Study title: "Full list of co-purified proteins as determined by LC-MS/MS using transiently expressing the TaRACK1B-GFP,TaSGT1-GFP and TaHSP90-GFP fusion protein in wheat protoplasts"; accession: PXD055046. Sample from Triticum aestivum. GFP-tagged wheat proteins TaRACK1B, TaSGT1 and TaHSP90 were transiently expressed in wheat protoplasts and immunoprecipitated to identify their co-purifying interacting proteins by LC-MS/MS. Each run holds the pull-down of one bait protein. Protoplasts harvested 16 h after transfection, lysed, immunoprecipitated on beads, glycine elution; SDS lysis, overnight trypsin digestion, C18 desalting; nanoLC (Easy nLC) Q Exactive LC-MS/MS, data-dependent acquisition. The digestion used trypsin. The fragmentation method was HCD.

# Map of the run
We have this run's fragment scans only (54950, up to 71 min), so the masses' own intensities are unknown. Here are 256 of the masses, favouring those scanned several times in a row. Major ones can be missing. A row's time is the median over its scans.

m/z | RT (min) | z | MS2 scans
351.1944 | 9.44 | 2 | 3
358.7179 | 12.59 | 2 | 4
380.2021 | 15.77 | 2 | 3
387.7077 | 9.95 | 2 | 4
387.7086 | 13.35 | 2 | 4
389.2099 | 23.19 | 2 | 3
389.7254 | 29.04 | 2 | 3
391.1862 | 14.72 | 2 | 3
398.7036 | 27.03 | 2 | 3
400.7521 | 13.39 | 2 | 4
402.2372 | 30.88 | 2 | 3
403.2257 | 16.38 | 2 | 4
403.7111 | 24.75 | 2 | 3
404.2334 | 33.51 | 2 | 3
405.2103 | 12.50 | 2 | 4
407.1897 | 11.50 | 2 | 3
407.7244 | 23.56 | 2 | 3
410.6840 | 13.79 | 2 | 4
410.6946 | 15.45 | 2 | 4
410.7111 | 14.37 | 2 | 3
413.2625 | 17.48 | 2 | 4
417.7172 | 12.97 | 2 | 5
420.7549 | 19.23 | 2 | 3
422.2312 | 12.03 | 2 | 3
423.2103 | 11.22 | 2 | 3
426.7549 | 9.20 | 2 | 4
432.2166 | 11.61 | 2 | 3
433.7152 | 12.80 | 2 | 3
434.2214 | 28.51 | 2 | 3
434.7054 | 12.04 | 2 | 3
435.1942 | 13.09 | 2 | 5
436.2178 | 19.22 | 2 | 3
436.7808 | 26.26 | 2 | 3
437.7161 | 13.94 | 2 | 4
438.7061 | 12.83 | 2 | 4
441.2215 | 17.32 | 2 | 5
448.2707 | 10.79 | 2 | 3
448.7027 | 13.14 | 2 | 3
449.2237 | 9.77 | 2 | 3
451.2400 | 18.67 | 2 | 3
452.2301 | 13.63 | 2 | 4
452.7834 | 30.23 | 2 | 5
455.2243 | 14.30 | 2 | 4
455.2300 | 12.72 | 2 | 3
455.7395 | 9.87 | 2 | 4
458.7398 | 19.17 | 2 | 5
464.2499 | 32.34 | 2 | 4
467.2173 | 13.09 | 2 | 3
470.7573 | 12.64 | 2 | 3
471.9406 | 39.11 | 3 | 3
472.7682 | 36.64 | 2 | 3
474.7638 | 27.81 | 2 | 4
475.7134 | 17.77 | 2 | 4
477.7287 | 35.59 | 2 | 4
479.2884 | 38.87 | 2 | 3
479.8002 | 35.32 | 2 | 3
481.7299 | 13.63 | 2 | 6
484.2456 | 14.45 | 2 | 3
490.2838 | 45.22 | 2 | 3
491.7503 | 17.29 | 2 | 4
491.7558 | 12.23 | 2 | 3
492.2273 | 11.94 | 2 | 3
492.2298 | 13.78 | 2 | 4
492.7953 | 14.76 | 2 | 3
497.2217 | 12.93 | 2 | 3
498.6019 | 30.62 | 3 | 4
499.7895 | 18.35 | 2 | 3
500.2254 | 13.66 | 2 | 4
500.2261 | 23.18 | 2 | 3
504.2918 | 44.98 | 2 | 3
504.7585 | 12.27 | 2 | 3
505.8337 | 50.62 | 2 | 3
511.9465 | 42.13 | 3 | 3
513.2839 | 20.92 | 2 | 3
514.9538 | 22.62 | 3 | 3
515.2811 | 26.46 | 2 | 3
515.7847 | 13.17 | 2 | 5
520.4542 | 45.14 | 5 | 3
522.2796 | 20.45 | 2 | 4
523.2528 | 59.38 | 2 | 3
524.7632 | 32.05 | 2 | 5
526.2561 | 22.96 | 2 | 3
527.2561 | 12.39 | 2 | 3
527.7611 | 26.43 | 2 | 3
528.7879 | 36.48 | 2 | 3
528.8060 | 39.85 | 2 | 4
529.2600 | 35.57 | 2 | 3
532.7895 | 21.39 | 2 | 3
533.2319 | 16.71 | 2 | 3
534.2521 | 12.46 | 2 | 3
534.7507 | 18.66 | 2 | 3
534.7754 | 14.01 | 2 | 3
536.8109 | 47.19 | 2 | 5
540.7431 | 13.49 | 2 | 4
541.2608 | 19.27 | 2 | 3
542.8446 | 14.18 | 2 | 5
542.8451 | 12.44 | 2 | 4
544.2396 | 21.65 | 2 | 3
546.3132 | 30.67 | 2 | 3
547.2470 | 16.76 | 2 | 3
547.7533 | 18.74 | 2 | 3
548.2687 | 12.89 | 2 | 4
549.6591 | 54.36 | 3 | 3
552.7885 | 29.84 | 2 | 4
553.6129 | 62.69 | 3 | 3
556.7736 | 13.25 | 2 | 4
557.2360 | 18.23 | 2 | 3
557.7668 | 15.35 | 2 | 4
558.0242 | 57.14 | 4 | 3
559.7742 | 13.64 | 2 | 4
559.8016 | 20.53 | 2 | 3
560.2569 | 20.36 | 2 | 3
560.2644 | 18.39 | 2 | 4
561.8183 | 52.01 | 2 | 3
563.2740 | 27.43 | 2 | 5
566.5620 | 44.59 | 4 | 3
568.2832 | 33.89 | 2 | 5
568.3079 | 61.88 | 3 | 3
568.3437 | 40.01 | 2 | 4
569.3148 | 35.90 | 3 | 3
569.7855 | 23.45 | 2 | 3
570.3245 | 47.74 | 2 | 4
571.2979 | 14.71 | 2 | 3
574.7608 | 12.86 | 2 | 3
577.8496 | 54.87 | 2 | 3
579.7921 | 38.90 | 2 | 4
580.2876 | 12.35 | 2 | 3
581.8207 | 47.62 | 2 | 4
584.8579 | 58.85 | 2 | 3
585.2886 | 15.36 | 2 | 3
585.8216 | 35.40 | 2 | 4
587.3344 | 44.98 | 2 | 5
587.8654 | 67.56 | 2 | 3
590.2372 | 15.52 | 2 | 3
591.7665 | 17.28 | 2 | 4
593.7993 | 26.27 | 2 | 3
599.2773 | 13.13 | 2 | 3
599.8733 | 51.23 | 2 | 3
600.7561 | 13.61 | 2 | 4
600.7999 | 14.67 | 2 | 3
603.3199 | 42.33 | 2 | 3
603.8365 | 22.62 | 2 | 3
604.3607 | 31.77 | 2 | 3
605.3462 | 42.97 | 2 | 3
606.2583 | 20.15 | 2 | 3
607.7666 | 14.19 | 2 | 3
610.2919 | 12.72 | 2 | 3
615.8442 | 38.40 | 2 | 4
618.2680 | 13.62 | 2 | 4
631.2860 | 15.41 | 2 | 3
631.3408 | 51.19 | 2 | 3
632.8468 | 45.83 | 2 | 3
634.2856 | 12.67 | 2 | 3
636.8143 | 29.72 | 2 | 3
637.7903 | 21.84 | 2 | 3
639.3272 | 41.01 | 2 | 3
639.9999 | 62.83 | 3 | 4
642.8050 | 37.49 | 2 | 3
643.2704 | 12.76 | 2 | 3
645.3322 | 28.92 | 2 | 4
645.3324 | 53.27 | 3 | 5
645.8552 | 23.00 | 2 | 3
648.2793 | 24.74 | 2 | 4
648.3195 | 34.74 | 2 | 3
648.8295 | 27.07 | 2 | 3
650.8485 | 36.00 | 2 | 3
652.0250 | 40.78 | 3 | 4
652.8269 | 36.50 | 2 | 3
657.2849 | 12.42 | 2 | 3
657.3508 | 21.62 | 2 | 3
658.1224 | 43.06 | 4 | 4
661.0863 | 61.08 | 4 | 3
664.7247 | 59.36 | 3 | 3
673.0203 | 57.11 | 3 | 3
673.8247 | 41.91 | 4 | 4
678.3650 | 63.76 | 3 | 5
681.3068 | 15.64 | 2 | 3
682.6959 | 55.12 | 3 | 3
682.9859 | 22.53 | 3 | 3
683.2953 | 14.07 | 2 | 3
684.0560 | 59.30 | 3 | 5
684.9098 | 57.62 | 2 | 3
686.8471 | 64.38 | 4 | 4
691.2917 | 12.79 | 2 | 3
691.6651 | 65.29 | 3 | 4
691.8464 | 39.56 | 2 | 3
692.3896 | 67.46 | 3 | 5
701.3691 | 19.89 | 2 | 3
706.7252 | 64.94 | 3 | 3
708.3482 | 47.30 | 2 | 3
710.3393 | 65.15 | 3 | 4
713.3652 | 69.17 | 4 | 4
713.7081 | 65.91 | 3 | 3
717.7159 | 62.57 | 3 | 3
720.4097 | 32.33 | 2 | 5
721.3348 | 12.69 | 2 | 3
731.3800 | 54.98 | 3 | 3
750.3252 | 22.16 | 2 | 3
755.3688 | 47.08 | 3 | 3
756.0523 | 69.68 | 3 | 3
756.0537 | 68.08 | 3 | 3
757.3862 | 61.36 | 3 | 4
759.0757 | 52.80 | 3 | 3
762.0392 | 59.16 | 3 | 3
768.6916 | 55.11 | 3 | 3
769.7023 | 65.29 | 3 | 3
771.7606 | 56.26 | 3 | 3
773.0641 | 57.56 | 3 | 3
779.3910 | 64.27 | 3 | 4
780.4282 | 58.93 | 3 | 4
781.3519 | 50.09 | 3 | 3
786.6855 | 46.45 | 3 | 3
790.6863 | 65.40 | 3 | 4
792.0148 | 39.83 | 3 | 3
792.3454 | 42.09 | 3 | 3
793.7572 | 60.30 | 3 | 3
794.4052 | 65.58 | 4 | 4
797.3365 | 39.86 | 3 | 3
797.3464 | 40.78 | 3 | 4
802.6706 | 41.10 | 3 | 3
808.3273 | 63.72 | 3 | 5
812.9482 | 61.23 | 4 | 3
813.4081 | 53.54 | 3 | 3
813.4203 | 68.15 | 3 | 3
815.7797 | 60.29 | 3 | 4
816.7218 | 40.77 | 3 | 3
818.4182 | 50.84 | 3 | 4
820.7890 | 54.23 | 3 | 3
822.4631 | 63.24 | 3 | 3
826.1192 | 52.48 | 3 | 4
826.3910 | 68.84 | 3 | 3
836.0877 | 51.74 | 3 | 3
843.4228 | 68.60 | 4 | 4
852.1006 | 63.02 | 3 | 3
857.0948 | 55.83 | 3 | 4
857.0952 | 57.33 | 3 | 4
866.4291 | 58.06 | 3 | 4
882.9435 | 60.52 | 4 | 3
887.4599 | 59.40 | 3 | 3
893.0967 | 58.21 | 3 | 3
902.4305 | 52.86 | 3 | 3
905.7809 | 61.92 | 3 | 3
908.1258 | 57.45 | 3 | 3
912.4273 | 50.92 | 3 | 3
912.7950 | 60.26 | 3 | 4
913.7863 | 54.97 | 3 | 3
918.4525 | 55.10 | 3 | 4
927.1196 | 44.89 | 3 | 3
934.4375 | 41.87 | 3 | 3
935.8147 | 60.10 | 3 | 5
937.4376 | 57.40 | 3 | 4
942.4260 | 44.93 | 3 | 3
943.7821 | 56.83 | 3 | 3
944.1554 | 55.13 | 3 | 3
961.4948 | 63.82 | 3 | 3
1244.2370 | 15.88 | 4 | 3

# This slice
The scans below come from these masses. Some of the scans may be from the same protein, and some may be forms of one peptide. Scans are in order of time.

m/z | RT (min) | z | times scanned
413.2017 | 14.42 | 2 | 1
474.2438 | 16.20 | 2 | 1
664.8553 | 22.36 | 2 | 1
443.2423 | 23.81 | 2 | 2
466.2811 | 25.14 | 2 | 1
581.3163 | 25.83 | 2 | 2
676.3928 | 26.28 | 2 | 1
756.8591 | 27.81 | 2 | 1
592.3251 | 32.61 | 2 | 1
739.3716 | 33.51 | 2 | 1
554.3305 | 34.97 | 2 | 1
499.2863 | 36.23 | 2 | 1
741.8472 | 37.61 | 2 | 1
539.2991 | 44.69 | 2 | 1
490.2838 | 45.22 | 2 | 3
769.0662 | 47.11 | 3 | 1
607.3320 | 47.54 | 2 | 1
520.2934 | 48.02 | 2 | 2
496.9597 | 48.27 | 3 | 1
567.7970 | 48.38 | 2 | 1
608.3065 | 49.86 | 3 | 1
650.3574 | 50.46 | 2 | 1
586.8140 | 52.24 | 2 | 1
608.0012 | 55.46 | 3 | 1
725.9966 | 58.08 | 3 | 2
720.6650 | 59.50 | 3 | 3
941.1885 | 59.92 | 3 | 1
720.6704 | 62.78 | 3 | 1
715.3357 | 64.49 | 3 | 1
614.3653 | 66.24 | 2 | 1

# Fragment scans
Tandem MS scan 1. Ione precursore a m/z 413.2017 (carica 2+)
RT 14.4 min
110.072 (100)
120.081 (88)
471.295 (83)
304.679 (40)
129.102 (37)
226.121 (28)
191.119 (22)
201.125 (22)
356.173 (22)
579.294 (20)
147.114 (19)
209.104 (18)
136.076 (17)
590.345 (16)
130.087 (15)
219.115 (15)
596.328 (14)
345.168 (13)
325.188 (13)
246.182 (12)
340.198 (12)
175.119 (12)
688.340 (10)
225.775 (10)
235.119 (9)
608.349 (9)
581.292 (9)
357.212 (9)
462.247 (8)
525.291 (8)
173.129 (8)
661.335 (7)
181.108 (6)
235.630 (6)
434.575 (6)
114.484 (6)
Interpretation: none found

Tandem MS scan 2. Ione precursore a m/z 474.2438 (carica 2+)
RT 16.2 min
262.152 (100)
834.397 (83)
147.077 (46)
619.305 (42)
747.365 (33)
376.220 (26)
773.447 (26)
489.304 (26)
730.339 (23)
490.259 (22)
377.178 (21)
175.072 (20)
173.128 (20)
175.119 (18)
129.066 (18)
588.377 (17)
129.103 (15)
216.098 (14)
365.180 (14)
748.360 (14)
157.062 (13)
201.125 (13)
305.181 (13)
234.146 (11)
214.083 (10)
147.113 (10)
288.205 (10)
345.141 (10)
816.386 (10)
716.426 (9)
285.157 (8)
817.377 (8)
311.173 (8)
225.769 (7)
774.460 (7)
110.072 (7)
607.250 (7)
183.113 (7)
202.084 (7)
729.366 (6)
Interpretation: ISQEIDSR
Estimated confidence: near certain, 99%
From: Plastid lipid-associated protein/fibrillin conserved domain-containing protein (LOC123050348, A0A3B5Y0H8)
Fragment assignments:
* 173.13 = a2
* 175.12 = y1
* 183.11 = b2-H2O
* 201.13 = b2
* 216.10 = int SQ
* 262.15 = y2
* 311.17 = b3-H2O
* 345.14 = int SQE
* 365.18 = y6-H2O++
* 377.18 = y3
* 490.26 = y4
* 619.31 = y5
* 730.34 = y6-NH3
* 747.37 = y6
* 816.39 = y7-H2O
* 817.38 = y7-NH3
* 834.40 = y7

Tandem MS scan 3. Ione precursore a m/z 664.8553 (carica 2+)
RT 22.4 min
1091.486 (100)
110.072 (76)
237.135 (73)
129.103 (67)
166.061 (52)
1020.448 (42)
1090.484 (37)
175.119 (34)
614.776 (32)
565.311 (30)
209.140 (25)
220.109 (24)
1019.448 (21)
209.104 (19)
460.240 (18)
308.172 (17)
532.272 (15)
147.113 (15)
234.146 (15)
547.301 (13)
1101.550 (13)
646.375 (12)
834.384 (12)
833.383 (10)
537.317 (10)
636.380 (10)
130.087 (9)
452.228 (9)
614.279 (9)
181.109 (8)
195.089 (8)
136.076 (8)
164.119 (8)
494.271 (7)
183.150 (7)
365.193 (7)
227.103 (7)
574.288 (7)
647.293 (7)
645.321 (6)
Interpretation: KVEDVLANPESK
Estimated confidence: very likely, 90%
From: a variant or close relative of Alanine--tRNA ligase (CFC21_061332, A0A9R1GTE4)
Fragment assignments:
* 129.10 = y1-H2O
* 130.09 = y1-NH3
* 147.11 = y1
* 234.15 = y2
* 460.24 = y4
* 574.29 = y5
* 645.32 = y6
* 1101.55 = y10
Looks chimeric with: VHAGEWDEVER/2 at m/z 663.81, with y1 175.12, b2 237.14, b3 308.17, b4 365.19, y4 532.27, y6 833.38, y8 1019.45, y9 1090.48

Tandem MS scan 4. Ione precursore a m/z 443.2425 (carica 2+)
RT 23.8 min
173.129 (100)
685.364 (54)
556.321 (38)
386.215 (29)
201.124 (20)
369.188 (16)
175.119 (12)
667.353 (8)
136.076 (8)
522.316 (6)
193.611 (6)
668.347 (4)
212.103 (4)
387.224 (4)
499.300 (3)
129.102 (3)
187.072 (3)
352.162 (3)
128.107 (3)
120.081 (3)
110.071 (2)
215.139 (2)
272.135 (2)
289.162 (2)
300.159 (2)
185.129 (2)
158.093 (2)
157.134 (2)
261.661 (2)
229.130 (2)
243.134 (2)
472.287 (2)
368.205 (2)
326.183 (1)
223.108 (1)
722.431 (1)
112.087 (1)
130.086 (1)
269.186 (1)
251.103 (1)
Interpretation: SLEGLPNR
Estimated confidence: near certain, 99%
Fragment assignments:
* 112.09 = imm(R-NH3)
* 158.09 = y1-NH3
* 173.13 = a2
* 175.12 = y1
* 187.07 = int EG
* 201.12 = b2
* 212.10 = int PN
* 215.14 = int LE-CO
* 243.13 = int LE
* 272.14 = y2-NH3
* 289.16 = y2
* 368.21 = y3-H2O
* 369.19 = y3-NH3
* 386.22 = y3
* 499.30 = y4
* 556.32 = y5
* 667.35 = y6-H2O
* 685.36 = y6

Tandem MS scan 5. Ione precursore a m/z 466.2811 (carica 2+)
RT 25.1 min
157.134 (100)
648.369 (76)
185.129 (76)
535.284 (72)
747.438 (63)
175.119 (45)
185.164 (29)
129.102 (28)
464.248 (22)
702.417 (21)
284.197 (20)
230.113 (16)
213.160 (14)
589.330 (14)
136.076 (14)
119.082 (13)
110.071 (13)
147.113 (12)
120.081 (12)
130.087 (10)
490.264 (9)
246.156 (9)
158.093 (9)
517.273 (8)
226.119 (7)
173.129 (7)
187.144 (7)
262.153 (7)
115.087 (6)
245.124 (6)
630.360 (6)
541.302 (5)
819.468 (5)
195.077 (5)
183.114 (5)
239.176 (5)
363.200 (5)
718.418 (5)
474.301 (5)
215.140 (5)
Interpretation: AIVLATTSR
Estimated confidence: near certain, 99%
From: O-methyltransferase domain-containing protein (CFC21_058873, A0A9R1KDW5)
Fragment assignments:
* 157.13 = a2
* 158.09 = y1-NH3
* 175.12 = y1
* 185.13 = b2
* 185.16 = int IV-CO
* 213.16 = int IV
* 245.12 = y2-NH3
* 262.15 = y2
* 284.20 = b3
* 363.20 = y3
* 464.25 = y4
* 517.27 = y5-H2O
* 535.28 = y5
* 630.36 = y6-H2O
* 648.37 = y6
* 747.44 = y7

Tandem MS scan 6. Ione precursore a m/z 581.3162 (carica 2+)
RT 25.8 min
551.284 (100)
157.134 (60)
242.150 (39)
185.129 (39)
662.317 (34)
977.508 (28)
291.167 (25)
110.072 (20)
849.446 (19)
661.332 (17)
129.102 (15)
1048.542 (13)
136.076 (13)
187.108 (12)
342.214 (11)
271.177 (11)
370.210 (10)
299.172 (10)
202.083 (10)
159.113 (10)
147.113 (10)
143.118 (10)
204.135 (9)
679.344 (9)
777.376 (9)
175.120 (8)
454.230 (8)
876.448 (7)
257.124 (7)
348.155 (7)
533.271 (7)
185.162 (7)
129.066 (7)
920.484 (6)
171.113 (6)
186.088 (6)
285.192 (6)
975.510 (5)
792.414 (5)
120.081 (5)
Interpretation: LAGAGIQPYSGK
Estimated confidence: near certain, 99%
From: Alanine--tRNA ligase (CFC21_061332, A0A9R1GTE4)
Fragment assignments:
* 129.07 = int AG
* 129.10 = y1-H2O
* 136.08 = imm(Y)
* 143.12 = int GI-CO
* 147.11 = y1
* 157.13 = a2
* 171.11 = int GI
* 185.13 = b2
* 186.09 = int GAG
* 187.11 = y2-NH3
* 204.14 = y2
* 242.15 = b3
* 257.12 = int AGAG
* 291.17 = y3
* 299.17 = int GIQ
* 342.21 = a5
* 348.16 = int PYS
* 370.21 = b5
* 454.23 = y4
* 533.27 = y5-H2O
* 551.28 = y5
* 661.33 = y6-H2O
* 662.32 = y6-NH3
* 679.34 = y6
* 849.45 = y8
* 920.48 = y9
* 977.51 = y10
* 1048.54 = y11

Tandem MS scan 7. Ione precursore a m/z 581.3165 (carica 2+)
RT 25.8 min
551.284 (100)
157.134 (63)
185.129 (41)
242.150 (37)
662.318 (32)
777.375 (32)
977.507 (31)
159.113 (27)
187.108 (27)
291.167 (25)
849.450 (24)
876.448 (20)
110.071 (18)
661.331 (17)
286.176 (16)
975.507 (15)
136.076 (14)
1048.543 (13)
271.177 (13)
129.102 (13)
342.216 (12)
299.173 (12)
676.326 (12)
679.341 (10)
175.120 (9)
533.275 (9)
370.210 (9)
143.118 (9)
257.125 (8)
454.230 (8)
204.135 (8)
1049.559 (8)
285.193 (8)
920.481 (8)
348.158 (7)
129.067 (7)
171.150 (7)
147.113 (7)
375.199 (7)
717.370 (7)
Same precursor as scan 6 and at about the same time. The peaks in common include scan 6's y3, y4, y5, y6, y8, y9, y10 and y11.
Interpretation: LAGAGIQPYSGK
Estimated confidence: near certain, 99%
From: Alanine--tRNA ligase (CFC21_061332, A0A9R1GTE4)
Fragment assignments:
* 129.07 = int AG
* 129.10 = y1-H2O
* 136.08 = imm(Y)
* 147.11 = y1
* 157.13 = a2
* 185.13 = b2
* 187.11 = y2-NH3
* 204.14 = y2
* 242.15 = b3
* 257.13 = int AGAG
* 291.17 = y3
* 299.17 = int GIQ
* 342.22 = a5
* 348.16 = int PYS
* 370.21 = b5
* 454.23 = y4
* 533.28 = y5-H2O
* 551.28 = y5
* 661.33 = y6-H2O
* 662.32 = y6-NH3
* 679.34 = y6
* 849.45 = y8
* 920.48 = y9
* 977.51 = y10
* 1048.54 = y11

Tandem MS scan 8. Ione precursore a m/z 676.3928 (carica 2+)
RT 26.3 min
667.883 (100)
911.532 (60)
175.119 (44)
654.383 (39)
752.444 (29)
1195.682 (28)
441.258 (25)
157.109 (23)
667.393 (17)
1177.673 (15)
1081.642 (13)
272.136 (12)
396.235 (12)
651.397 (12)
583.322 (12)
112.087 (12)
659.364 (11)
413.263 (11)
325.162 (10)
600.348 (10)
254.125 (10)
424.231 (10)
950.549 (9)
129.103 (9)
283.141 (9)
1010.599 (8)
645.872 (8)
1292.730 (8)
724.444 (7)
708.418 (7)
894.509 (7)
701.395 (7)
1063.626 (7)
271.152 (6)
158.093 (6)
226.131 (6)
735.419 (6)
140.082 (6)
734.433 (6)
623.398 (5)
Interpretation: RNAVPITPTLNR
Estimated confidence: near certain, 99%
From: Alpha-S2-casein (CSN1S2, P02663, Bos taurus), a common contaminant
Fragment assignments:
* 112.09 = imm(R-NH3)
* 157.11 = y1-H2O
* 158.09 = y1-NH3
* 175.12 = y1
* 254.13 = b2-NH3
* 271.15 = b2
* 272.14 = y2-NH3
* 325.16 = b3-NH3
* 413.26 = a4
* 424.23 = b4-NH3
* 441.26 = b4
* 583.32 = y5-NH3
* 600.35 = y5
* 623.40 = a6
* 651.40 = b6
* 667.39 = p-H2O++
* 667.88 = p-NH3++
* 701.40 = y6
* 724.44 = a7
* 734.43 = b7-H2O
* 735.42 = b7-NH3
* 752.44 = b7
* 894.51 = y8-NH3
* 911.53 = y8
* 950.55 = b9
* 1010.60 = y9
* 1063.63 = b10
* 1081.64 = y10
* 1177.67 = b11
* 1195.68 = y11

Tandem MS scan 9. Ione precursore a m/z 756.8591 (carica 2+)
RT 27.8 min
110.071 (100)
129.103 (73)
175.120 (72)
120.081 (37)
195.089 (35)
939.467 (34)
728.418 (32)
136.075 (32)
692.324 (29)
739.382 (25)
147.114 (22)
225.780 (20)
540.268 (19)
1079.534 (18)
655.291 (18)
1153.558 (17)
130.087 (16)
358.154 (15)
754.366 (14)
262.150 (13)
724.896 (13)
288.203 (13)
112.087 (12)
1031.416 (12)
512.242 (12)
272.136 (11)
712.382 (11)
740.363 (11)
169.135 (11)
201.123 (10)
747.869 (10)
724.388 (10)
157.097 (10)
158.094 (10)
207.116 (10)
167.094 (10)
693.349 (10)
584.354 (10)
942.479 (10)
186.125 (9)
Interpretation: VGSDDVGKVDMAYR selected as M+1
Estimated confidence: near certain, 99%
From: Alanine--tRNA ligase (CFC21_061332, A0A9R1GTE4)
Fragment assignments:
* 112.09 = imm(R-NH3)
* 129.10 = a2
* 136.08 = imm(Y)
* 157.10 = b2
* 158.09 = y1-NH3
* 175.12 = y1
* 540.27 = y4
* 655.29 = y5
* 740.36 = b8-H2O
* 754.37 = y6
* 939.47 = y8
* 1153.56 = y10

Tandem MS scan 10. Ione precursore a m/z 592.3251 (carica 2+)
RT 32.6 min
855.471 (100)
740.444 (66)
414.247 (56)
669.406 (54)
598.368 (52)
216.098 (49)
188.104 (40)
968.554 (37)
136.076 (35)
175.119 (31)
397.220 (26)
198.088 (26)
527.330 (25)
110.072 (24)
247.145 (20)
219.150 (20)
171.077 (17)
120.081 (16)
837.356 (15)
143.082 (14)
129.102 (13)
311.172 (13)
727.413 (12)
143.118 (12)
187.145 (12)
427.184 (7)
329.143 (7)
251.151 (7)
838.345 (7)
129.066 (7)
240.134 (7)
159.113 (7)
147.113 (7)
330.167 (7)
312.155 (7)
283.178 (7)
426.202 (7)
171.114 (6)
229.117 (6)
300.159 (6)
Interpretation: NTLDAAAIPAAR
Estimated confidence: near certain, 99%
From: Alanine--tRNA ligase (CFC21_061332, A0A9R1GTE4)
Fragment assignments:
* 143.08 = int AA
* 175.12 = y1
* 188.10 = a2
* 198.09 = b2-H2O
* 216.10 = b2
* 229.12 = int LD
* 240.13 = int PAA
* 311.17 = b3-H2O
* 312.16 = b3-NH3
* 330.17 = int TLD
* 397.22 = y4-NH3
* 414.25 = y4
* 426.20 = b4-H2O
* 427.18 = b4-NH3
* 527.33 = y5
* 598.37 = y6
* 669.41 = y7
* 740.44 = y8
* 855.47 = y9
* 968.55 = y10

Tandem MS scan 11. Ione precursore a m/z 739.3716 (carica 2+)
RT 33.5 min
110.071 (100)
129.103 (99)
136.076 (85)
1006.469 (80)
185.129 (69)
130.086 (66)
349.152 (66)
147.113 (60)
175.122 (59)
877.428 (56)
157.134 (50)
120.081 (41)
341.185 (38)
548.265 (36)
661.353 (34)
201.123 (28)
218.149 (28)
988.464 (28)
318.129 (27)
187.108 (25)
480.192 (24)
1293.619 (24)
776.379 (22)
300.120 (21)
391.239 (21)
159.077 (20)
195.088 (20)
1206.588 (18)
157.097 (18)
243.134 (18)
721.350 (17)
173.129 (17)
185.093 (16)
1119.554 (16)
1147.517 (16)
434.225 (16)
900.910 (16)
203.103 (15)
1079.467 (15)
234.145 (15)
Interpretation: LASSIETDINEASK
Estimated confidence: near certain, 99%
From: a variant or close relative of Alanine--tRNA ligase (CFC21_061332, A0A9R1GTE4)
Fragment assignments:
* 129.10 = y1-H2O
* 130.09 = y1-NH3
* 147.11 = y1
* 157.13 = a2
* 159.08 = int AS
* 173.13 = int SI-CO
* 185.13 = b2
* 201.12 = int SI
* 234.15 = y2
* 243.13 = int IE
* 341.19 = b4-H2O
* 434.23 = y4
* 548.27 = y5
* 661.35 = y6
* 776.38 = y7
* 877.43 = y8
* 988.46 = y9-H2O
* 1006.47 = y9
* 1119.55 = y10
* 1206.59 = y11
* 1293.62 = y12

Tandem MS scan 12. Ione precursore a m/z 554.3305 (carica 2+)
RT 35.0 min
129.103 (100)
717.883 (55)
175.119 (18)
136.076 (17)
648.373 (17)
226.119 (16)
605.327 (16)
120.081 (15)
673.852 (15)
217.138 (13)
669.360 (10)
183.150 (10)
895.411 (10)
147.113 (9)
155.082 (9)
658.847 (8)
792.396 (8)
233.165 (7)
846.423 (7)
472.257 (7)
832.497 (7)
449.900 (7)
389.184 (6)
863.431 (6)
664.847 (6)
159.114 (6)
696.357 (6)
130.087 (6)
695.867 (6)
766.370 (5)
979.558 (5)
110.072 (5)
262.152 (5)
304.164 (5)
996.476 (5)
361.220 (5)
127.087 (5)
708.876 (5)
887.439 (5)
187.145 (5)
Interpretation: KFALPQYLK
Estimated confidence: very likely, 85%
From: Alpha-S2-casein (CSN1S2, P02663, Bos taurus), a common contaminant
Fragment assignments:
* 120.08 = imm(F)
* 129.10 = y1-H2O
* 130.09 = y1-NH3
* 136.08 = imm(Y)
* 147.11 = y1
* 648.37 = y5
* 832.50 = y7
* 979.56 = y8

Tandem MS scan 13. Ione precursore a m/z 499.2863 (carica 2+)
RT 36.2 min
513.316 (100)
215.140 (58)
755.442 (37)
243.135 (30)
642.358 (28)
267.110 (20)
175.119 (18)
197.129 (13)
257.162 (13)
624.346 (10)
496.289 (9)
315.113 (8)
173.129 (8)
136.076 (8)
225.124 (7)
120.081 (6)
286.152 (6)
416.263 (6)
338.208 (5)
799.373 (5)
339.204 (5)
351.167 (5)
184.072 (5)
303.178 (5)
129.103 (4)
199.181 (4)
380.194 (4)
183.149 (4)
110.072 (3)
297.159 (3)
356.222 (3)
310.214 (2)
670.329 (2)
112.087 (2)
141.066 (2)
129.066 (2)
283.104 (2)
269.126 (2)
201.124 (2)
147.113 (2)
Interpretation: ELLEPLQR
Estimated confidence: near certain, 99%
From: Plastid lipid-associated protein/fibrillin conserved domain-containing protein (LOC123050348, A0A3B5Y0H8)
Fragment assignments:
* 112.09 = imm(R-NH3)
* 175.12 = y1
* 215.14 = a2
* 225.12 = b2-H2O
* 243.14 = b2
* 257.16 = y4++
* 286.15 = y2-NH3
* 303.18 = y2
* 338.21 = b3-H2O
* 339.20 = int PLQ
* 356.22 = b3
* 416.26 = y3
* 496.29 = y4-NH3
* 513.32 = y4
* 624.35 = y5-H2O
* 642.36 = y5
* 755.44 = y6

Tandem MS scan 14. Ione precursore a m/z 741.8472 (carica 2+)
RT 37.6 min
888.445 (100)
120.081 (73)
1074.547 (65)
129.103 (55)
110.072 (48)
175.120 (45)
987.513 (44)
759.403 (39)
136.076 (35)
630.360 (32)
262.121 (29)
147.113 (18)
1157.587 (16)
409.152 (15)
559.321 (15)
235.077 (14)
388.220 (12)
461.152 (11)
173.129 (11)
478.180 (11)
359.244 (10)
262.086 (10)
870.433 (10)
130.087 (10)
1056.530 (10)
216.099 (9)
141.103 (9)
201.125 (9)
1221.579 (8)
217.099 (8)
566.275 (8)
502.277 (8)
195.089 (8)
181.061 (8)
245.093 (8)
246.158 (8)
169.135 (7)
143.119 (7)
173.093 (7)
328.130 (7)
Interpretation: FNM[Oxidation]SVEEAAELAR
Estimated confidence: near certain, 99%
From: Proteasome subunit beta (LOC543170, A0A9R1M2B7)
Fragment assignments:
* 120.08 = imm(F)
* 175.12 = y1
* 235.08 = int M[Oxidation]S
* 245.09 = b2-NH3
* 246.16 = y2
* 262.09 = int NM[Oxidation]
* 262.12 = b2
* 359.24 = y3
* 409.15 = b3
* 478.18 = b4-H2O
* 559.32 = y5
* 630.36 = y6
* 759.40 = y7
* 870.43 = y8-H2O
* 888.45 = y8
* 987.51 = y9
* 1056.53 = y10-H2O
* 1074.55 = y10
* 1157.59 = y11-CH4SO
* 1221.58 = y11

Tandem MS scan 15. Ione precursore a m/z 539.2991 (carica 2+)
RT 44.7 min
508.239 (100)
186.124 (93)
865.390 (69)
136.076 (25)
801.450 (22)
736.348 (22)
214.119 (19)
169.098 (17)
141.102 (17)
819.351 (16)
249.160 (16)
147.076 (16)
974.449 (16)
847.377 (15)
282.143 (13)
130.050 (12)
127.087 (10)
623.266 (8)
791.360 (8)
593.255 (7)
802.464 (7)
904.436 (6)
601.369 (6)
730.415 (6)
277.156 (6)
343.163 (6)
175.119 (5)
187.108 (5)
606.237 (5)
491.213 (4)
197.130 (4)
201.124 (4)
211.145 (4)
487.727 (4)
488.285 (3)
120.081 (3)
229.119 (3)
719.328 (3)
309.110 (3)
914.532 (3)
Interpretation: YLAELLAER
Estimated confidence: very likely, 95%
From: K Homology domain-containing protein (LOC123145335, W5GU80)
Fragment assignments:
* 136.08 = imm(Y)
* 175.12 = y1
* 249.16 = a2
* 277.16 = b2
* 488.29 = y4
* 601.37 = y5
* 730.42 = y6
* 801.45 = y7
* 914.53 = y8

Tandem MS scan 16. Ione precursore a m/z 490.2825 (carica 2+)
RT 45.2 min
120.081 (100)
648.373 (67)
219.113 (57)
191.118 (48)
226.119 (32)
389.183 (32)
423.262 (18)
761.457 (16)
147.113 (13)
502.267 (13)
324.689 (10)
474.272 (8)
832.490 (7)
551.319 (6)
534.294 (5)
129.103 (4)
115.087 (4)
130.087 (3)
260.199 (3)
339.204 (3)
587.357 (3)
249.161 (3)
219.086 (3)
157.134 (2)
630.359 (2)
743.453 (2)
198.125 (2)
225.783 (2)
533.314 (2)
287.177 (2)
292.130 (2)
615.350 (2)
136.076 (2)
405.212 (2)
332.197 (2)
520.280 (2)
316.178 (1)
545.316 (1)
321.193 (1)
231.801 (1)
Against scan 12, this peptide measures about 128.10 Da lighter. Recurring here: that scan's y1, y5 and y7.
Interpretation: FALPQYLK
Estimated confidence: near certain, 99%
From: Alpha-S2-casein (CSN1S2, P02663, Bos taurus), a common contaminant
Fragment assignments:
* 120.08 = imm(F)
* 129.10 = y1-H2O
* 130.09 = y1-NH3
* 136.08 = imm(Y)
* 147.11 = y1
* 191.12 = a2
* 198.13 = int PQ-CO
* 219.11 = b2
* 226.12 = int PQ
* 260.20 = y2
* 292.13 = int QY
* 316.18 = y5-NH3++
* 324.69 = y5++
* 332.20 = b3
* 339.20 = int LPQ
* 389.18 = int PQY
* 405.21 = int QYL
* 423.26 = y3
* 502.27 = int LPQY
* 534.29 = y4-NH3
* 551.32 = y4
* 648.37 = y5
* 761.46 = y6
* 832.49 = y7

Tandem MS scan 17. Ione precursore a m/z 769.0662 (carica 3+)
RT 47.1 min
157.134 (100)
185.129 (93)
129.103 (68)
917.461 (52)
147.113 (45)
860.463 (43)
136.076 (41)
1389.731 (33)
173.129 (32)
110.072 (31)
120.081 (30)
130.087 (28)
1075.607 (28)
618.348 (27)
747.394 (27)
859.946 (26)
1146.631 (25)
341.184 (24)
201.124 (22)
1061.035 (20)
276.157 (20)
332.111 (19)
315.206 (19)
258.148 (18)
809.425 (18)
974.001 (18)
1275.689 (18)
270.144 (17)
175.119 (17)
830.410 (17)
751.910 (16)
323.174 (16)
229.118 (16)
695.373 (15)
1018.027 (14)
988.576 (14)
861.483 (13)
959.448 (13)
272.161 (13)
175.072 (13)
Interpretation: LASSIDTDINEASKLEGATLEK
Estimated confidence: near certain, 99%
From: Alanine--tRNA ligase (CFC21_061332, A0A9R1GTE4)
Fragment assignments:
* 129.10 = y1-H2O
* 130.09 = y1-NH3
* 147.11 = y1
* 157.13 = a2
* 173.13 = int SI-CO
* 175.07 = int SS
* 185.13 = b2
* 201.12 = int SI
* 229.12 = int ID
* 258.15 = y2-H2O
* 272.16 = b3
* 276.16 = y2
* 332.11 = int DTD
* 341.18 = b4-H2O
* 618.35 = y6
* 695.37 = y13++
* 747.39 = y7
* 751.91 = y14++
* 809.43 = y15++
* 859.95 = y16++
* 917.46 = y17++
* 974.00 = y18++
* 988.58 = y9
* 1061.04 = y20++
* 1075.61 = y10
* 1146.63 = y11
* 1275.69 = y12
* 1389.73 = y13

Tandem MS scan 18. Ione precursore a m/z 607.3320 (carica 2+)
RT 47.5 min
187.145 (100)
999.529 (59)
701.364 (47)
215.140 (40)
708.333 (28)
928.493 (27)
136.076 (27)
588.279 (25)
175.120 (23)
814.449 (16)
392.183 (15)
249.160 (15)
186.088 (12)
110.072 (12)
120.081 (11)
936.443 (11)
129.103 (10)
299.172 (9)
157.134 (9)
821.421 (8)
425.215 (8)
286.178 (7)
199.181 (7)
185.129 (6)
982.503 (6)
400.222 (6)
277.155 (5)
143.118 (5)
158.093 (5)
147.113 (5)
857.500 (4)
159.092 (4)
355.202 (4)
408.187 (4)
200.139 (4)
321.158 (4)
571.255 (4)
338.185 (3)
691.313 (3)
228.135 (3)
Interpretation: TLANILYSYR
Estimated confidence: near certain, 99%
From: Proteasome subunit beta (LOC543170, A0A9R1M2B7)
Fragment assignments:
* 136.08 = imm(Y)
* 157.13 = int LA-CO
* 158.09 = y1-NH3
* 175.12 = y1
* 185.13 = int LA
* 186.09 = int AN
* 187.15 = a2
* 200.14 = int NI-CO
* 215.14 = b2
* 228.14 = int NI
* 249.16 = int LY-CO
* 277.16 = int LY
* 286.18 = b3
* 299.17 = int LAN
* 321.16 = y2-NH3
* 338.19 = y2
* 400.22 = b4
* 408.19 = y3-NH3
* 425.22 = y3
* 571.26 = y4-NH3
* 588.28 = y4
* 701.36 = y5
* 814.45 = y6
* 928.49 = y7
* 982.50 = y8-NH3
* 999.53 = y8

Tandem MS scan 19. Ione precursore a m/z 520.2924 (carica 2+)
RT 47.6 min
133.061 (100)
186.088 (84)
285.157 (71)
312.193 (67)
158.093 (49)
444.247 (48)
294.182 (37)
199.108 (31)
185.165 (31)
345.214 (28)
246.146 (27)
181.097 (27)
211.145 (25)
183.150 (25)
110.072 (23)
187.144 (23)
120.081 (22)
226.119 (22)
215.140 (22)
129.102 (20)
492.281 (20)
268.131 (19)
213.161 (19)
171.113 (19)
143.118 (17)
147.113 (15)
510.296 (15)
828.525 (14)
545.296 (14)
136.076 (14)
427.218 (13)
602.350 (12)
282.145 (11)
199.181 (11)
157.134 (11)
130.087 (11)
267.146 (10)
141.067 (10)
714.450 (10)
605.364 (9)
Interpretation: NAVPITPTLN
Estimated confidence: near certain, 99%
From: Alpha-S2-casein (CSN1S2, P02663, Bos taurus), a common contaminant
Fragment assignments:
* 133.06 = y1
* 143.12 = int AV-CO
* 158.09 = a2
* 171.11 = int AV
* 181.10 = int TP-H2O
* 183.15 = int PI-CO
* 186.09 = b2
* 187.14 = int IT-CO
* 199.11 = int TP
* 211.15 = int PI
* 215.14 = int IT
* 246.15 = y2
* 267.15 = b3-H2O
* 268.13 = b3-NH3
* 285.16 = b3
* 294.18 = int PIT-H2O
* 312.19 = int PIT
* 427.22 = y4-NH3
* 444.25 = y4
* 510.30 = int PITPT
* 545.30 = y5

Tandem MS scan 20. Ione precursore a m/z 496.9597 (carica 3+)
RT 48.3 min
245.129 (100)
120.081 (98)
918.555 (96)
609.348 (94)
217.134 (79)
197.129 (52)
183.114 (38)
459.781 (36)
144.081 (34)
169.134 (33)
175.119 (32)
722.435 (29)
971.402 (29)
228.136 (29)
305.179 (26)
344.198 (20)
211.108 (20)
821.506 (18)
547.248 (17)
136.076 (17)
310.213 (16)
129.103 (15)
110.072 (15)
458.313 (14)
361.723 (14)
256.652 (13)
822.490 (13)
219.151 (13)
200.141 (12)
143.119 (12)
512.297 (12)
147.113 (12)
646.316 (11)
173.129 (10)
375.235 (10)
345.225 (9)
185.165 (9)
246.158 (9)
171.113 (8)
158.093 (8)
Interpretation: LNPFVPVLPHSIR
Estimated confidence: near certain, 99%
From: K Homology domain-containing protein (LOC123145335, W5GU80)
Fragment assignments:
* 110.07 = imm(H)
* 120.08 = imm(F)
* 158.09 = y1-NH3
* 169.13 = int VP-CO
* 175.12 = y1
* 197.13 = int VP
* 200.14 = a2
* 211.11 = b2-NH3
* 217.13 = int PF-CO
* 228.14 = b2
* 245.13 = int PF
* 256.65 = y4++
* 305.18 = y5++
* 310.21 = int PVL
* 344.20 = int PFV
* 361.72 = y6++
* 375.24 = y3
* 459.78 = y8++
* 512.30 = y4
* 609.35 = y5
* 722.44 = y6
* 821.51 = y7
* 918.56 = y8

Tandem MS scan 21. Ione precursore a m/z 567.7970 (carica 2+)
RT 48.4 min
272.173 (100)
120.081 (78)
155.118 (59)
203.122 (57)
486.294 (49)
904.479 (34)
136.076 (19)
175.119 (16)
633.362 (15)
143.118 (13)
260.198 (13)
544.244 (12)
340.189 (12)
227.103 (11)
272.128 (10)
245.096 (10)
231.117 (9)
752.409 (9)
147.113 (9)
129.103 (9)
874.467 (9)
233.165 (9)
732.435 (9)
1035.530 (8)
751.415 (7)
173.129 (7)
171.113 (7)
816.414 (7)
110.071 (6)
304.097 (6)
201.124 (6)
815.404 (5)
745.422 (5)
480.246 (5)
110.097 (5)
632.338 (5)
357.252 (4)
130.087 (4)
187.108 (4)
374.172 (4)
Interpretation: VMGDVFPELK
Estimated confidence: near certain, 99%
From: Alanine--tRNA ligase (CFC21_061332, A0A9R1GTE4)
Fragment assignments:
* 120.08 = imm(F)
* 129.10 = y1-H2O
* 130.09 = y1-NH3
* 147.11 = y1
* 203.12 = a2
* 227.10 = int PE
* 231.12 = b2
* 260.20 = y2
* 304.10 = int MGD
* 340.19 = int PEL
* 374.17 = int FPE
* 486.29 = y4
* 633.36 = y5
* 732.44 = y6
* 904.48 = y8
* 1035.53 = y9

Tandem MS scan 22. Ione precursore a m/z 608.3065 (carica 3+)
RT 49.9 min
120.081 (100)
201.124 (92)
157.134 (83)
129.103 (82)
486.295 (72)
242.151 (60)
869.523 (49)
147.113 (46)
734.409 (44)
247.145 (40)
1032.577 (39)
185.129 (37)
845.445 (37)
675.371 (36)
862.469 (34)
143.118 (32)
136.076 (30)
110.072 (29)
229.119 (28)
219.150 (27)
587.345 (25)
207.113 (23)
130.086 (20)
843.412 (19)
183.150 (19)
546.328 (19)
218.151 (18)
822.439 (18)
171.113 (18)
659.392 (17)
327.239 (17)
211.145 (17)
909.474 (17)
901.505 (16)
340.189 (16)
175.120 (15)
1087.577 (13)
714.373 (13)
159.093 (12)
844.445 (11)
Interpretation: DIIKDEEASFENTLAK
Estimated confidence: near certain, 99%
From: Alanine--tRNA ligase (CFC21_061332, A0A9R1GTE4)
Fragment assignments:
* 120.08 = imm(F)
* 129.10 = y1-H2O
* 130.09 = y1-NH3
* 147.11 = y1
* 201.12 = a2
* 218.15 = y2
* 229.12 = b2
* 546.33 = y5
* 675.37 = y6
* 714.37 = b6
* 822.44 = y7
* 843.41 = b7
* 845.45 = y15-H2O++
* 909.47 = y8
Looks chimeric with: ALGLQFTPLEK/2 at m/z 608.85, with b2 185.13, b3 242.15, y4 486.30, y5 587.35, y6 734.41, y7 862.47, y9 1032.58

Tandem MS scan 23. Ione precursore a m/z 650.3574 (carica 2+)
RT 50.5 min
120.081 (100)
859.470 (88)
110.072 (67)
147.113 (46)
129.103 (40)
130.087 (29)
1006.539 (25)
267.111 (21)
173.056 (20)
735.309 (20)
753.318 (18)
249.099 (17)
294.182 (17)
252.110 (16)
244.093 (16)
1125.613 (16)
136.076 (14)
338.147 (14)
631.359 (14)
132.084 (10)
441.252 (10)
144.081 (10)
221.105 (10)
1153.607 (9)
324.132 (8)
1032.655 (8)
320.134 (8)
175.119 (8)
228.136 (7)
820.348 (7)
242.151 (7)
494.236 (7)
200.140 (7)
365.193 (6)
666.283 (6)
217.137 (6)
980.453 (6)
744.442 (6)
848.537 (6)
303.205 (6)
Interpretation: VREVFIDFFK
Estimated confidence: near certain, 99%
From: Alanine--tRNA ligase (CFC21_061332, A0A9R1GTE4)
Fragment assignments:
* 120.08 = imm(F)
* 129.10 = y1-H2O
* 130.09 = y1-NH3
* 147.11 = y1
* 294.18 = y2
* 441.25 = y3
* 631.36 = b5
* 744.44 = b6
* 859.47 = b7
* 1006.54 = b8
* 1125.61 = a9
* 1153.61 = b9

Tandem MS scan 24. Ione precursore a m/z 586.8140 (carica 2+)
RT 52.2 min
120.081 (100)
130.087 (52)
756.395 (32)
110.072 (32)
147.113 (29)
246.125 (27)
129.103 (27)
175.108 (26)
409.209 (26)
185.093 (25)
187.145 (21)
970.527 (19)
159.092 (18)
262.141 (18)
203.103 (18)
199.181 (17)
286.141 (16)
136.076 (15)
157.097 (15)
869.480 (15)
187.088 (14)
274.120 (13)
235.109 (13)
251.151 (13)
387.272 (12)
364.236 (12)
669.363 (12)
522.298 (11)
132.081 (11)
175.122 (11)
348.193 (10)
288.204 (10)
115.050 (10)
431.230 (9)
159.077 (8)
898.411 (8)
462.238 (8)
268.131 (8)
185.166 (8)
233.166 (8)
Interpretation: TTTLSFIFDK
Estimated confidence: near certain, 99%
From: Proteasome subunit beta (LOC543170, A0A9R1M2B7)
Fragment assignments:
* 120.08 = imm(F)
* 129.10 = y1-H2O
* 130.09 = y1-NH3
* 147.11 = y1
* 175.11 = a2
* 185.09 = b2-H2O
* 203.10 = b2
* 235.11 = int SF
* 262.14 = y2
* 286.14 = b3-H2O
* 348.19 = int LSF
* 409.21 = y3
* 522.30 = y4
* 669.36 = y5
* 756.40 = y6
* 869.48 = y7
* 970.53 = y8

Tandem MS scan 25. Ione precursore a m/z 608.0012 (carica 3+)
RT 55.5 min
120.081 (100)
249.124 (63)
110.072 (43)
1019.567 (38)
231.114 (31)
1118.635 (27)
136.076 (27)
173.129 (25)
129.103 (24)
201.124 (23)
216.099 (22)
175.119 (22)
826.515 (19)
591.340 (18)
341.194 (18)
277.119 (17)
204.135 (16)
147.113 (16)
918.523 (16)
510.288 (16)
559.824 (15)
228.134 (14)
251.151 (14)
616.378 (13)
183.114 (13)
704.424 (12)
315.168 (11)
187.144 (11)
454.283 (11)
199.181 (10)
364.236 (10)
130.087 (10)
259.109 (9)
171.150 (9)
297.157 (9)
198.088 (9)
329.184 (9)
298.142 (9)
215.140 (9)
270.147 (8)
Interpretation: EFLNTVVTDVLHLHGK
Estimated confidence: near certain, 99%
From: ABC transporter domain-containing protein (CFC21_090431, A0A9R1LE92)
Fragment assignments:
* 110.07 = imm(H)
* 120.08 = imm(F)
* 129.10 = y1-H2O
* 130.09 = y1-NH3
* 147.11 = y1
* 173.13 = int TV-CO
* 183.11 = int TV-H2O
* 198.09 = int NT-H2O
* 201.12 = int TV
* 204.14 = y2
* 216.10 = int NT
* 228.13 = int LN
* 249.12 = a2
* 251.15 = int LH
* 259.11 = b2-H2O
* 277.12 = b2
* 297.16 = int NTV-H2O
* 315.17 = int NTV
* 329.18 = int LNT
* 341.19 = y3
* 364.24 = int LHL
* 454.28 = y4
* 510.29 = y9++
* 559.82 = y10++
* 591.34 = y5
* 704.42 = y6
* 918.52 = y8
* 1019.57 = y9
* 1118.64 = y10

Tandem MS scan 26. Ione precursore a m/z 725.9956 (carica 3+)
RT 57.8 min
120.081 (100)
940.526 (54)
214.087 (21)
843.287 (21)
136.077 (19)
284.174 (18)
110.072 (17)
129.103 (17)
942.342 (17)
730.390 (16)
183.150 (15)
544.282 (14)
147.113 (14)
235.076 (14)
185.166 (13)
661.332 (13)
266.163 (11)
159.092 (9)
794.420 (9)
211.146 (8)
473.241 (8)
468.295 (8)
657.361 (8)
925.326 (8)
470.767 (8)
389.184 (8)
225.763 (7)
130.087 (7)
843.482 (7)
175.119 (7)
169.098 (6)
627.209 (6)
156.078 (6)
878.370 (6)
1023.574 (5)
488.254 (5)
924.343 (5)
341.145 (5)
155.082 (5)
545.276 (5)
Interpretation: M[Oxidation]SNYDTDVFM[Oxidation]PLFDAIHK
Estimated confidence: near certain, 99%
From: Alanine--tRNA ligase (CFC21_061332, A0A9R1GTE4)
Fragment assignments:
* 110.07 = imm(H)
* 120.08 = imm(F)
* 129.10 = y1-H2O
* 130.09 = y1-NH3
* 136.08 = imm(Y)
* 147.11 = y1
* 183.15 = int PL-CO
* 211.15 = int PL
* 235.08 = b2
* 266.16 = y2-H2O
* 284.17 = y2
* 468.30 = y4
* 470.77 = y8++
* 473.24 = int PLFD
* 544.28 = y9++
* 627.21 = b5
* 657.36 = int PLFDAI
* 730.39 = y6
* 843.29 = b7
* 843.48 = y7
* 924.34 = b8-H2O
* 925.33 = b8-NH3
* 940.53 = y8
* 942.34 = b8

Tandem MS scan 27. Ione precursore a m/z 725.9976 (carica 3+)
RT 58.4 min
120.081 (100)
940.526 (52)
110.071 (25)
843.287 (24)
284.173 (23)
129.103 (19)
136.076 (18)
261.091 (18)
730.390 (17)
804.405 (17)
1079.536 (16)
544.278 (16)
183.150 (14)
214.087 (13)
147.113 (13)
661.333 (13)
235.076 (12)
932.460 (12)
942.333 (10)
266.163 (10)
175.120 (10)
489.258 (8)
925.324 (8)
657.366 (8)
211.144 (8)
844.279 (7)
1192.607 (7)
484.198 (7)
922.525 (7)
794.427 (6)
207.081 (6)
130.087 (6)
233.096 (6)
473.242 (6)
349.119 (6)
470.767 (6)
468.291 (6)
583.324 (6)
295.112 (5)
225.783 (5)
The same precursor as scan 26. Recurring here: scan 26's b2, b7, y1, y2, y4, y6, y8 and y8++.
Interpretation: M[Oxidation]SNYDTDVFM[Oxidation]PLFDAIHK
Estimated confidence: near certain, 99%
From: Alanine--tRNA ligase (CFC21_061332, A0A9R1GTE4)
Fragment assignments:
* 110.07 = imm(H)
* 120.08 = imm(F)
* 129.10 = y1-H2O
* 130.09 = y1-NH3
* 136.08 = imm(Y)
* 147.11 = y1
* 183.15 = int PL-CO
* 207.08 = a2
* 211.14 = int PL
* 235.08 = b2
* 266.16 = y2-H2O
* 284.17 = y2
* 295.11 = int FM[Oxidation]
* 349.12 = b3
* 468.29 = y4
* 470.77 = y8++
* 473.24 = int PLFD
* 544.28 = int PLFDA
* 583.32 = y5
* 657.37 = int PLFDAI
* 730.39 = y6
* 843.29 = b7
* 922.53 = y8-H2O
* 925.32 = b8-NH3
* 940.53 = y8
Looks chimeric with: MEIFQSLDGWAR/2 at m/z 726.85, with y1 175.12, b2 261.09, y4 489.26, y7 804.41, y8 932.46, y9 1079.54, y10 1192.61

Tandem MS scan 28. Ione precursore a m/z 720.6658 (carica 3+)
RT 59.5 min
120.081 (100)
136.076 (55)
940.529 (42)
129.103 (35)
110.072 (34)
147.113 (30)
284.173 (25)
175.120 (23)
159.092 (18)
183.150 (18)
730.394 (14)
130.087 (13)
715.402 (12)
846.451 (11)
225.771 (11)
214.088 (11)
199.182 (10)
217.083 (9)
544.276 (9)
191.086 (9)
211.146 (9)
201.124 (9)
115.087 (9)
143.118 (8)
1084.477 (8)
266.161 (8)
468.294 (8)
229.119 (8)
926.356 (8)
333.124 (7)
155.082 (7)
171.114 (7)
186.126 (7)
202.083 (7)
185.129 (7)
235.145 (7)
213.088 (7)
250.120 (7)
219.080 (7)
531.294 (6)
Compared with scan 26, the neutral mass is about 15.99 Da lighter. The peaks in common include that scan's y1, y2, y4, y6 and y8. Shifted by that mass: that scan's b2 to 219.08, b8 to 926.36.
Interpretation: MSNYDTDVFM[Oxidation]PLFDAIHK
Estimated confidence: near certain, 99%
From: Alanine--tRNA ligase (CFC21_061332, A0A9R1GTE4)
Fragment assignments:
* 110.07 = imm(H)
* 120.08 = imm(F)
* 129.10 = y1-H2O
* 130.09 = y1-NH3
* 136.08 = imm(Y)
* 147.11 = y1
* 183.15 = int PL-CO
* 185.13 = int AI
* 191.09 = a2
* 202.08 = int SN
* 211.15 = int PL
* 217.08 = int DT
* 219.08 = b2
* 266.16 = y2-H2O
* 284.17 = y2
* 333.12 = b3
* 468.29 = y4
* 544.28 = int PLFDA
* 730.39 = y6
* 926.36 = b8
* 940.53 = y8

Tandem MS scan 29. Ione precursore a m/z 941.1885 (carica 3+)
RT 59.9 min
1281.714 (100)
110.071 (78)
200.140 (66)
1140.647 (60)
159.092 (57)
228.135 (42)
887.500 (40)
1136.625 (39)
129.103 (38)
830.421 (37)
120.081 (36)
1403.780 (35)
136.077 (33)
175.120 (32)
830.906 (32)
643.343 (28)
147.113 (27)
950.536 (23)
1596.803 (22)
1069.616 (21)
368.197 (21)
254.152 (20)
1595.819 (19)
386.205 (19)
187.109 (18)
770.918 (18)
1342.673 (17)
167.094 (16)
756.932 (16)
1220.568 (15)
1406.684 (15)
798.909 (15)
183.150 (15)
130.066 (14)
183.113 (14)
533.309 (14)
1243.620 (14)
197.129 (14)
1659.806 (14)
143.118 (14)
Interpretation: RPPGLQSTLWPLGHPDTLLVPEIER
Estimated confidence: very likely, 90%
From: Pentacotripeptide-repeat region of PRORP domain-containing protein (LOC123181220, A0A3B5ZUI0)
Fragment assignments:
* 110.07 = imm(H)
* 159.09 = imm(W)
* 175.12 = y1
* 386.21 = int GLQS
* 643.34 = y5
* 770.92 = b14++
* 950.54 = b9
* 1069.62 = y9
* 1136.63 = b10
* 1281.71 = y11
* 1403.78 = b13

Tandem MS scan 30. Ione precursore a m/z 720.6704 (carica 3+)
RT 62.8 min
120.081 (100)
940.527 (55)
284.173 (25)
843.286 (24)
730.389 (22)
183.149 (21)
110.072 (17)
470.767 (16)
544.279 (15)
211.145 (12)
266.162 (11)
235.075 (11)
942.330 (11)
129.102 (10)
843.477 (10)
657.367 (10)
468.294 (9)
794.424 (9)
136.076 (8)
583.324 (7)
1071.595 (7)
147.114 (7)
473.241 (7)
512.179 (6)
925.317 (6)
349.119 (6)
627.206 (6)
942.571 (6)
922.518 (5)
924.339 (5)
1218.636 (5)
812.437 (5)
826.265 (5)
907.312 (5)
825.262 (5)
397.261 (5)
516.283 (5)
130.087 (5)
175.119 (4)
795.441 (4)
The same precursor as scan 28, but 3 min later. A modification may sit on another residue here, which would move the fragments between the two sites. Recurring here: scan 28's y1, y2, y4, y6 and y8.
Interpretation: M[Oxidation]SNYDTDVFMPLFDAIHK
Estimated confidence: very likely, 90%
From: Alanine--tRNA ligase (CFC21_061332, A0A9R1GTE4)
Fragment assignments:
* 110.07 = imm(H)
* 120.08 = imm(F)
* 129.10 = y1-H2O
* 130.09 = y1-NH3
* 136.08 = imm(Y)
* 147.11 = y1
* 183.15 = int PL-CO
* 211.15 = int PL
* 235.08 = b2
* 266.16 = y2-H2O
* 284.17 = y2
* 349.12 = b3
* 397.26 = y3
* 468.29 = y4
* 470.77 = y8++
* 473.24 = int PLFD
* 512.18 = b4
* 544.28 = int PLFDA
* 583.32 = y5
* 627.21 = b5
* 657.37 = int PLFDAI
* 730.39 = y6
* 826.27 = b7-NH3
* 843.29 = b7
* 843.48 = y7
* 922.52 = y8-H2O
* 924.34 = b8-H2O
* 940.53 = y8
* 1218.64 = y10

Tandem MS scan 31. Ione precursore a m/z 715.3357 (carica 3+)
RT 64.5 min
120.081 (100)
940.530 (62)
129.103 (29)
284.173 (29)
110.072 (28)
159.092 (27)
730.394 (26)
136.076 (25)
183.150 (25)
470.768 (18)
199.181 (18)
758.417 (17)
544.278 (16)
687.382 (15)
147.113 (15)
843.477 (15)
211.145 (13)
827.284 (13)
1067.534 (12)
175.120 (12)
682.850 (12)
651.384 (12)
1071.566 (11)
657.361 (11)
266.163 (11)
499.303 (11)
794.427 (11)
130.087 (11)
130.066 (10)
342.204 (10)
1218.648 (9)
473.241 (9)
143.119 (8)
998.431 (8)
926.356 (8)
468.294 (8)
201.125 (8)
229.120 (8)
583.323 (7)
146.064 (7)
Against scan 28, the neutral mass is about 15.99 Da lighter. Recurring here: that scan's b8, y1, y2, y4, y6 and y8.
Interpretation: MSNYDTDVFMPLFDAIHK
Estimated confidence: near certain, 99%
From: Alanine--tRNA ligase (CFC21_061332, A0A9R1GTE4)
Fragment assignments:
* 110.07 = imm(H)
* 120.08 = imm(F)
* 129.10 = y1-H2O
* 130.09 = y1-NH3
* 136.08 = imm(Y)
* 147.11 = y1
* 183.15 = int PL-CO
* 211.15 = int PL
* 266.16 = y2-H2O
* 284.17 = y2
* 468.29 = y4
* 470.77 = y8++
* 473.24 = int PLFD
* 544.28 = int PLFDA
* 583.32 = y5
* 657.36 = int PLFDAI
* 730.39 = y6
* 827.28 = b7
* 843.48 = y7
* 926.36 = b8
* 940.53 = y8
* 1071.57 = y9
* 1218.65 = y10

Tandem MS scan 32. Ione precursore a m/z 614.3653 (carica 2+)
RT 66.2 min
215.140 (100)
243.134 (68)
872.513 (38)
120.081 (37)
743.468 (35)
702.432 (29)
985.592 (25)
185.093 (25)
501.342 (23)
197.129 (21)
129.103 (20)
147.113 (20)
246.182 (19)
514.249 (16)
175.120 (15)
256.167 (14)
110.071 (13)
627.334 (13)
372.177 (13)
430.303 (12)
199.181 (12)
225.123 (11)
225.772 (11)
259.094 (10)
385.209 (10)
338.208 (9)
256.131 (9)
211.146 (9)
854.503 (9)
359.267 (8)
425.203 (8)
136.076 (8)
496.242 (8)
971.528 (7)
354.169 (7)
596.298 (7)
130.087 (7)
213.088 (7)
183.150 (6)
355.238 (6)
Interpretation: ELLEEIAAIVK
Estimated confidence: near certain, 99%
From: Bifunctional aspartate aminotransferase and glutamate/aspartate-prephenate aminotransferase (A0A3B5Y345)
Fragment assignments:
* 129.10 = y1-H2O
* 130.09 = y1-NH3
* 147.11 = y1
* 215.14 = a2
* 225.12 = b2-H2O
* 243.13 = b2
* 246.18 = y2
* 256.17 = int IAA
* 259.09 = int EE
* 338.21 = b3-H2O
* 354.17 = int LEE-H2O
* 359.27 = y3
* 372.18 = int LEE
* 385.21 = int EIAA
* 430.30 = y4
* 501.34 = y5
* 596.30 = b5-H2O
* 743.47 = y7
* 854.50 = y8-H2O
* 872.51 = y8
* 985.59 = y9

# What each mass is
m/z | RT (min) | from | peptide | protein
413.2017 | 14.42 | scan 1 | no label | -
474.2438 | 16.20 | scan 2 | ISQEIDSR | Plastid lipid-associated protein/fibrillin conserved domain-containing protein (A0A3B5Y0H8)
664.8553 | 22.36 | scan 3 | KVEDVLANPESK | a variant or close relative of Alanine--tRNA ligase (A0A9R1GTE4)
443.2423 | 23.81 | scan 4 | SLEGLPNR | -
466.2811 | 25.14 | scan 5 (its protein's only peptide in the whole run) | AIVLATTSR | O-methyltransferase domain-containing protein (A0A9R1KDW5) (rests on one peptide)
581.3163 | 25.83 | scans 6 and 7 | LAGAGIQPYSGK | Alanine--tRNA ligase (A0A9R1GTE4)
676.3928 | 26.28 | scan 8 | RNAVPITPTLNR | CSN1S2 of Bos taurus, a contaminant
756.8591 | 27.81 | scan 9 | VGSDDVGKVDMAYR selected as M+1 | Alanine--tRNA ligase (A0A9R1GTE4)
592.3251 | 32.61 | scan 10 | NTLDAAAIPAAR | Alanine--tRNA ligase (A0A9R1GTE4)
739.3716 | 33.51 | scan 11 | LASSIETDINEASK | a variant or close relative of Alanine--tRNA ligase (A0A9R1GTE4)
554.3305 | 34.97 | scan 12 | KFALPQYLK | CSN1S2 of Bos taurus, a contaminant
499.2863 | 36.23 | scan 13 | ELLEPLQR | Plastid lipid-associated protein/fibrillin conserved domain-containing protein (A0A3B5Y0H8)
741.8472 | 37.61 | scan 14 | FNM[Oxidation]SVEEAAELAR | Proteasome subunit beta (A0A9R1M2B7)
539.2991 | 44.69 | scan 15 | YLAELLAER | K Homology domain-containing protein (W5GU80)
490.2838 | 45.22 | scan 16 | FALPQYLK | CSN1S2 of Bos taurus, a contaminant
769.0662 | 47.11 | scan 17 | LASSIDTDINEASKLEGATLEK | Alanine--tRNA ligase (A0A9R1GTE4)
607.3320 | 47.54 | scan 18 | TLANILYSYR | Proteasome subunit beta (A0A9R1M2B7)
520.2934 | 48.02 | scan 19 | NAVPITPTLN | CSN1S2 of Bos taurus, a contaminant
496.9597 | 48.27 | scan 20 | LNPFVPVLPHSIR | K Homology domain-containing protein (W5GU80)
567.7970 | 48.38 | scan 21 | VMGDVFPELK | Alanine--tRNA ligase (A0A9R1GTE4)
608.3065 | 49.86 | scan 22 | DIIKDEEASFENTLAK | Alanine--tRNA ligase (A0A9R1GTE4)
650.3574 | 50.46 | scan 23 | VREVFIDFFK | Alanine--tRNA ligase (A0A9R1GTE4)
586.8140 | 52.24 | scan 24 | TTTLSFIFDK | Proteasome subunit beta (A0A9R1M2B7)
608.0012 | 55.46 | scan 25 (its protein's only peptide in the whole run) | EFLNTVVTDVLHLHGK | ABC transporter domain-containing protein (A0A9R1LE92) (rests on one peptide)
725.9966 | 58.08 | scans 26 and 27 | M[Oxidation]SNYDTDVFM[Oxidation]PLFDAIHK | Alanine--tRNA ligase (A0A9R1GTE4)
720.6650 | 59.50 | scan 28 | MSNYDTDVFM[Oxidation]PLFDAIHK | Alanine--tRNA ligase (A0A9R1GTE4)
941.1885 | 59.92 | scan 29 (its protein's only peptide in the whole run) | RPPGLQSTLWPLGHPDTLLVPEIER | Pentacotripeptide-repeat region of PRORP domain-containing protein (A0A3B5ZUI0) (rests on one peptide)
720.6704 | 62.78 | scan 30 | M[Oxidation]SNYDTDVFMPLFDAIHK | Alanine--tRNA ligase (A0A9R1GTE4)
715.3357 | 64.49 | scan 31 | MSNYDTDVFMPLFDAIHK | Alanine--tRNA ligase (A0A9R1GTE4)
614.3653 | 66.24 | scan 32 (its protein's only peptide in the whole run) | ELLEEIAAIVK | Bifunctional aspartate aminotransferase and glutamate/aspartate-prephenate aminotransferase (A0A3B5Y345) (rests on one peptide)

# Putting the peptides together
- Scans 2 and 13: 2 peptides of Plastid lipid-associated protein/fibrillin conserved domain-containing protein (LOC123050348, A0A3B5Y0H8). These scans cover residues 215-222 and 293-300 of its 360 residues.
- Scans 3, 6, 7, 9, 10, 11, 17, 21, 22, 23, 26, 27, 28, 30 and 31: 10 peptides of Alanine--tRNA ligase (CFC21_061332, A0A9R1GTE4) or of its close relatives.
- Scans 8, 12, 16 and 19: 4 peptides of Alpha-S2-casein (CSN1S2, P02663, Bos taurus), a common contaminant. These scans cover residues 129-140 and 188-196 of its 222 residues.
- Scans 14, 18 and 24: 3 peptides of Proteasome subunit beta (LOC543170, A0A9R1M2B7). These scans cover residues 61-70, 142-151 and 205-217 of its 279 residues.
- Scans 15 and 20: 2 peptides of K Homology domain-containing protein (LOC123145335, W5GU80). These scans cover residues 38-46 and 49-61 of its 287 residues.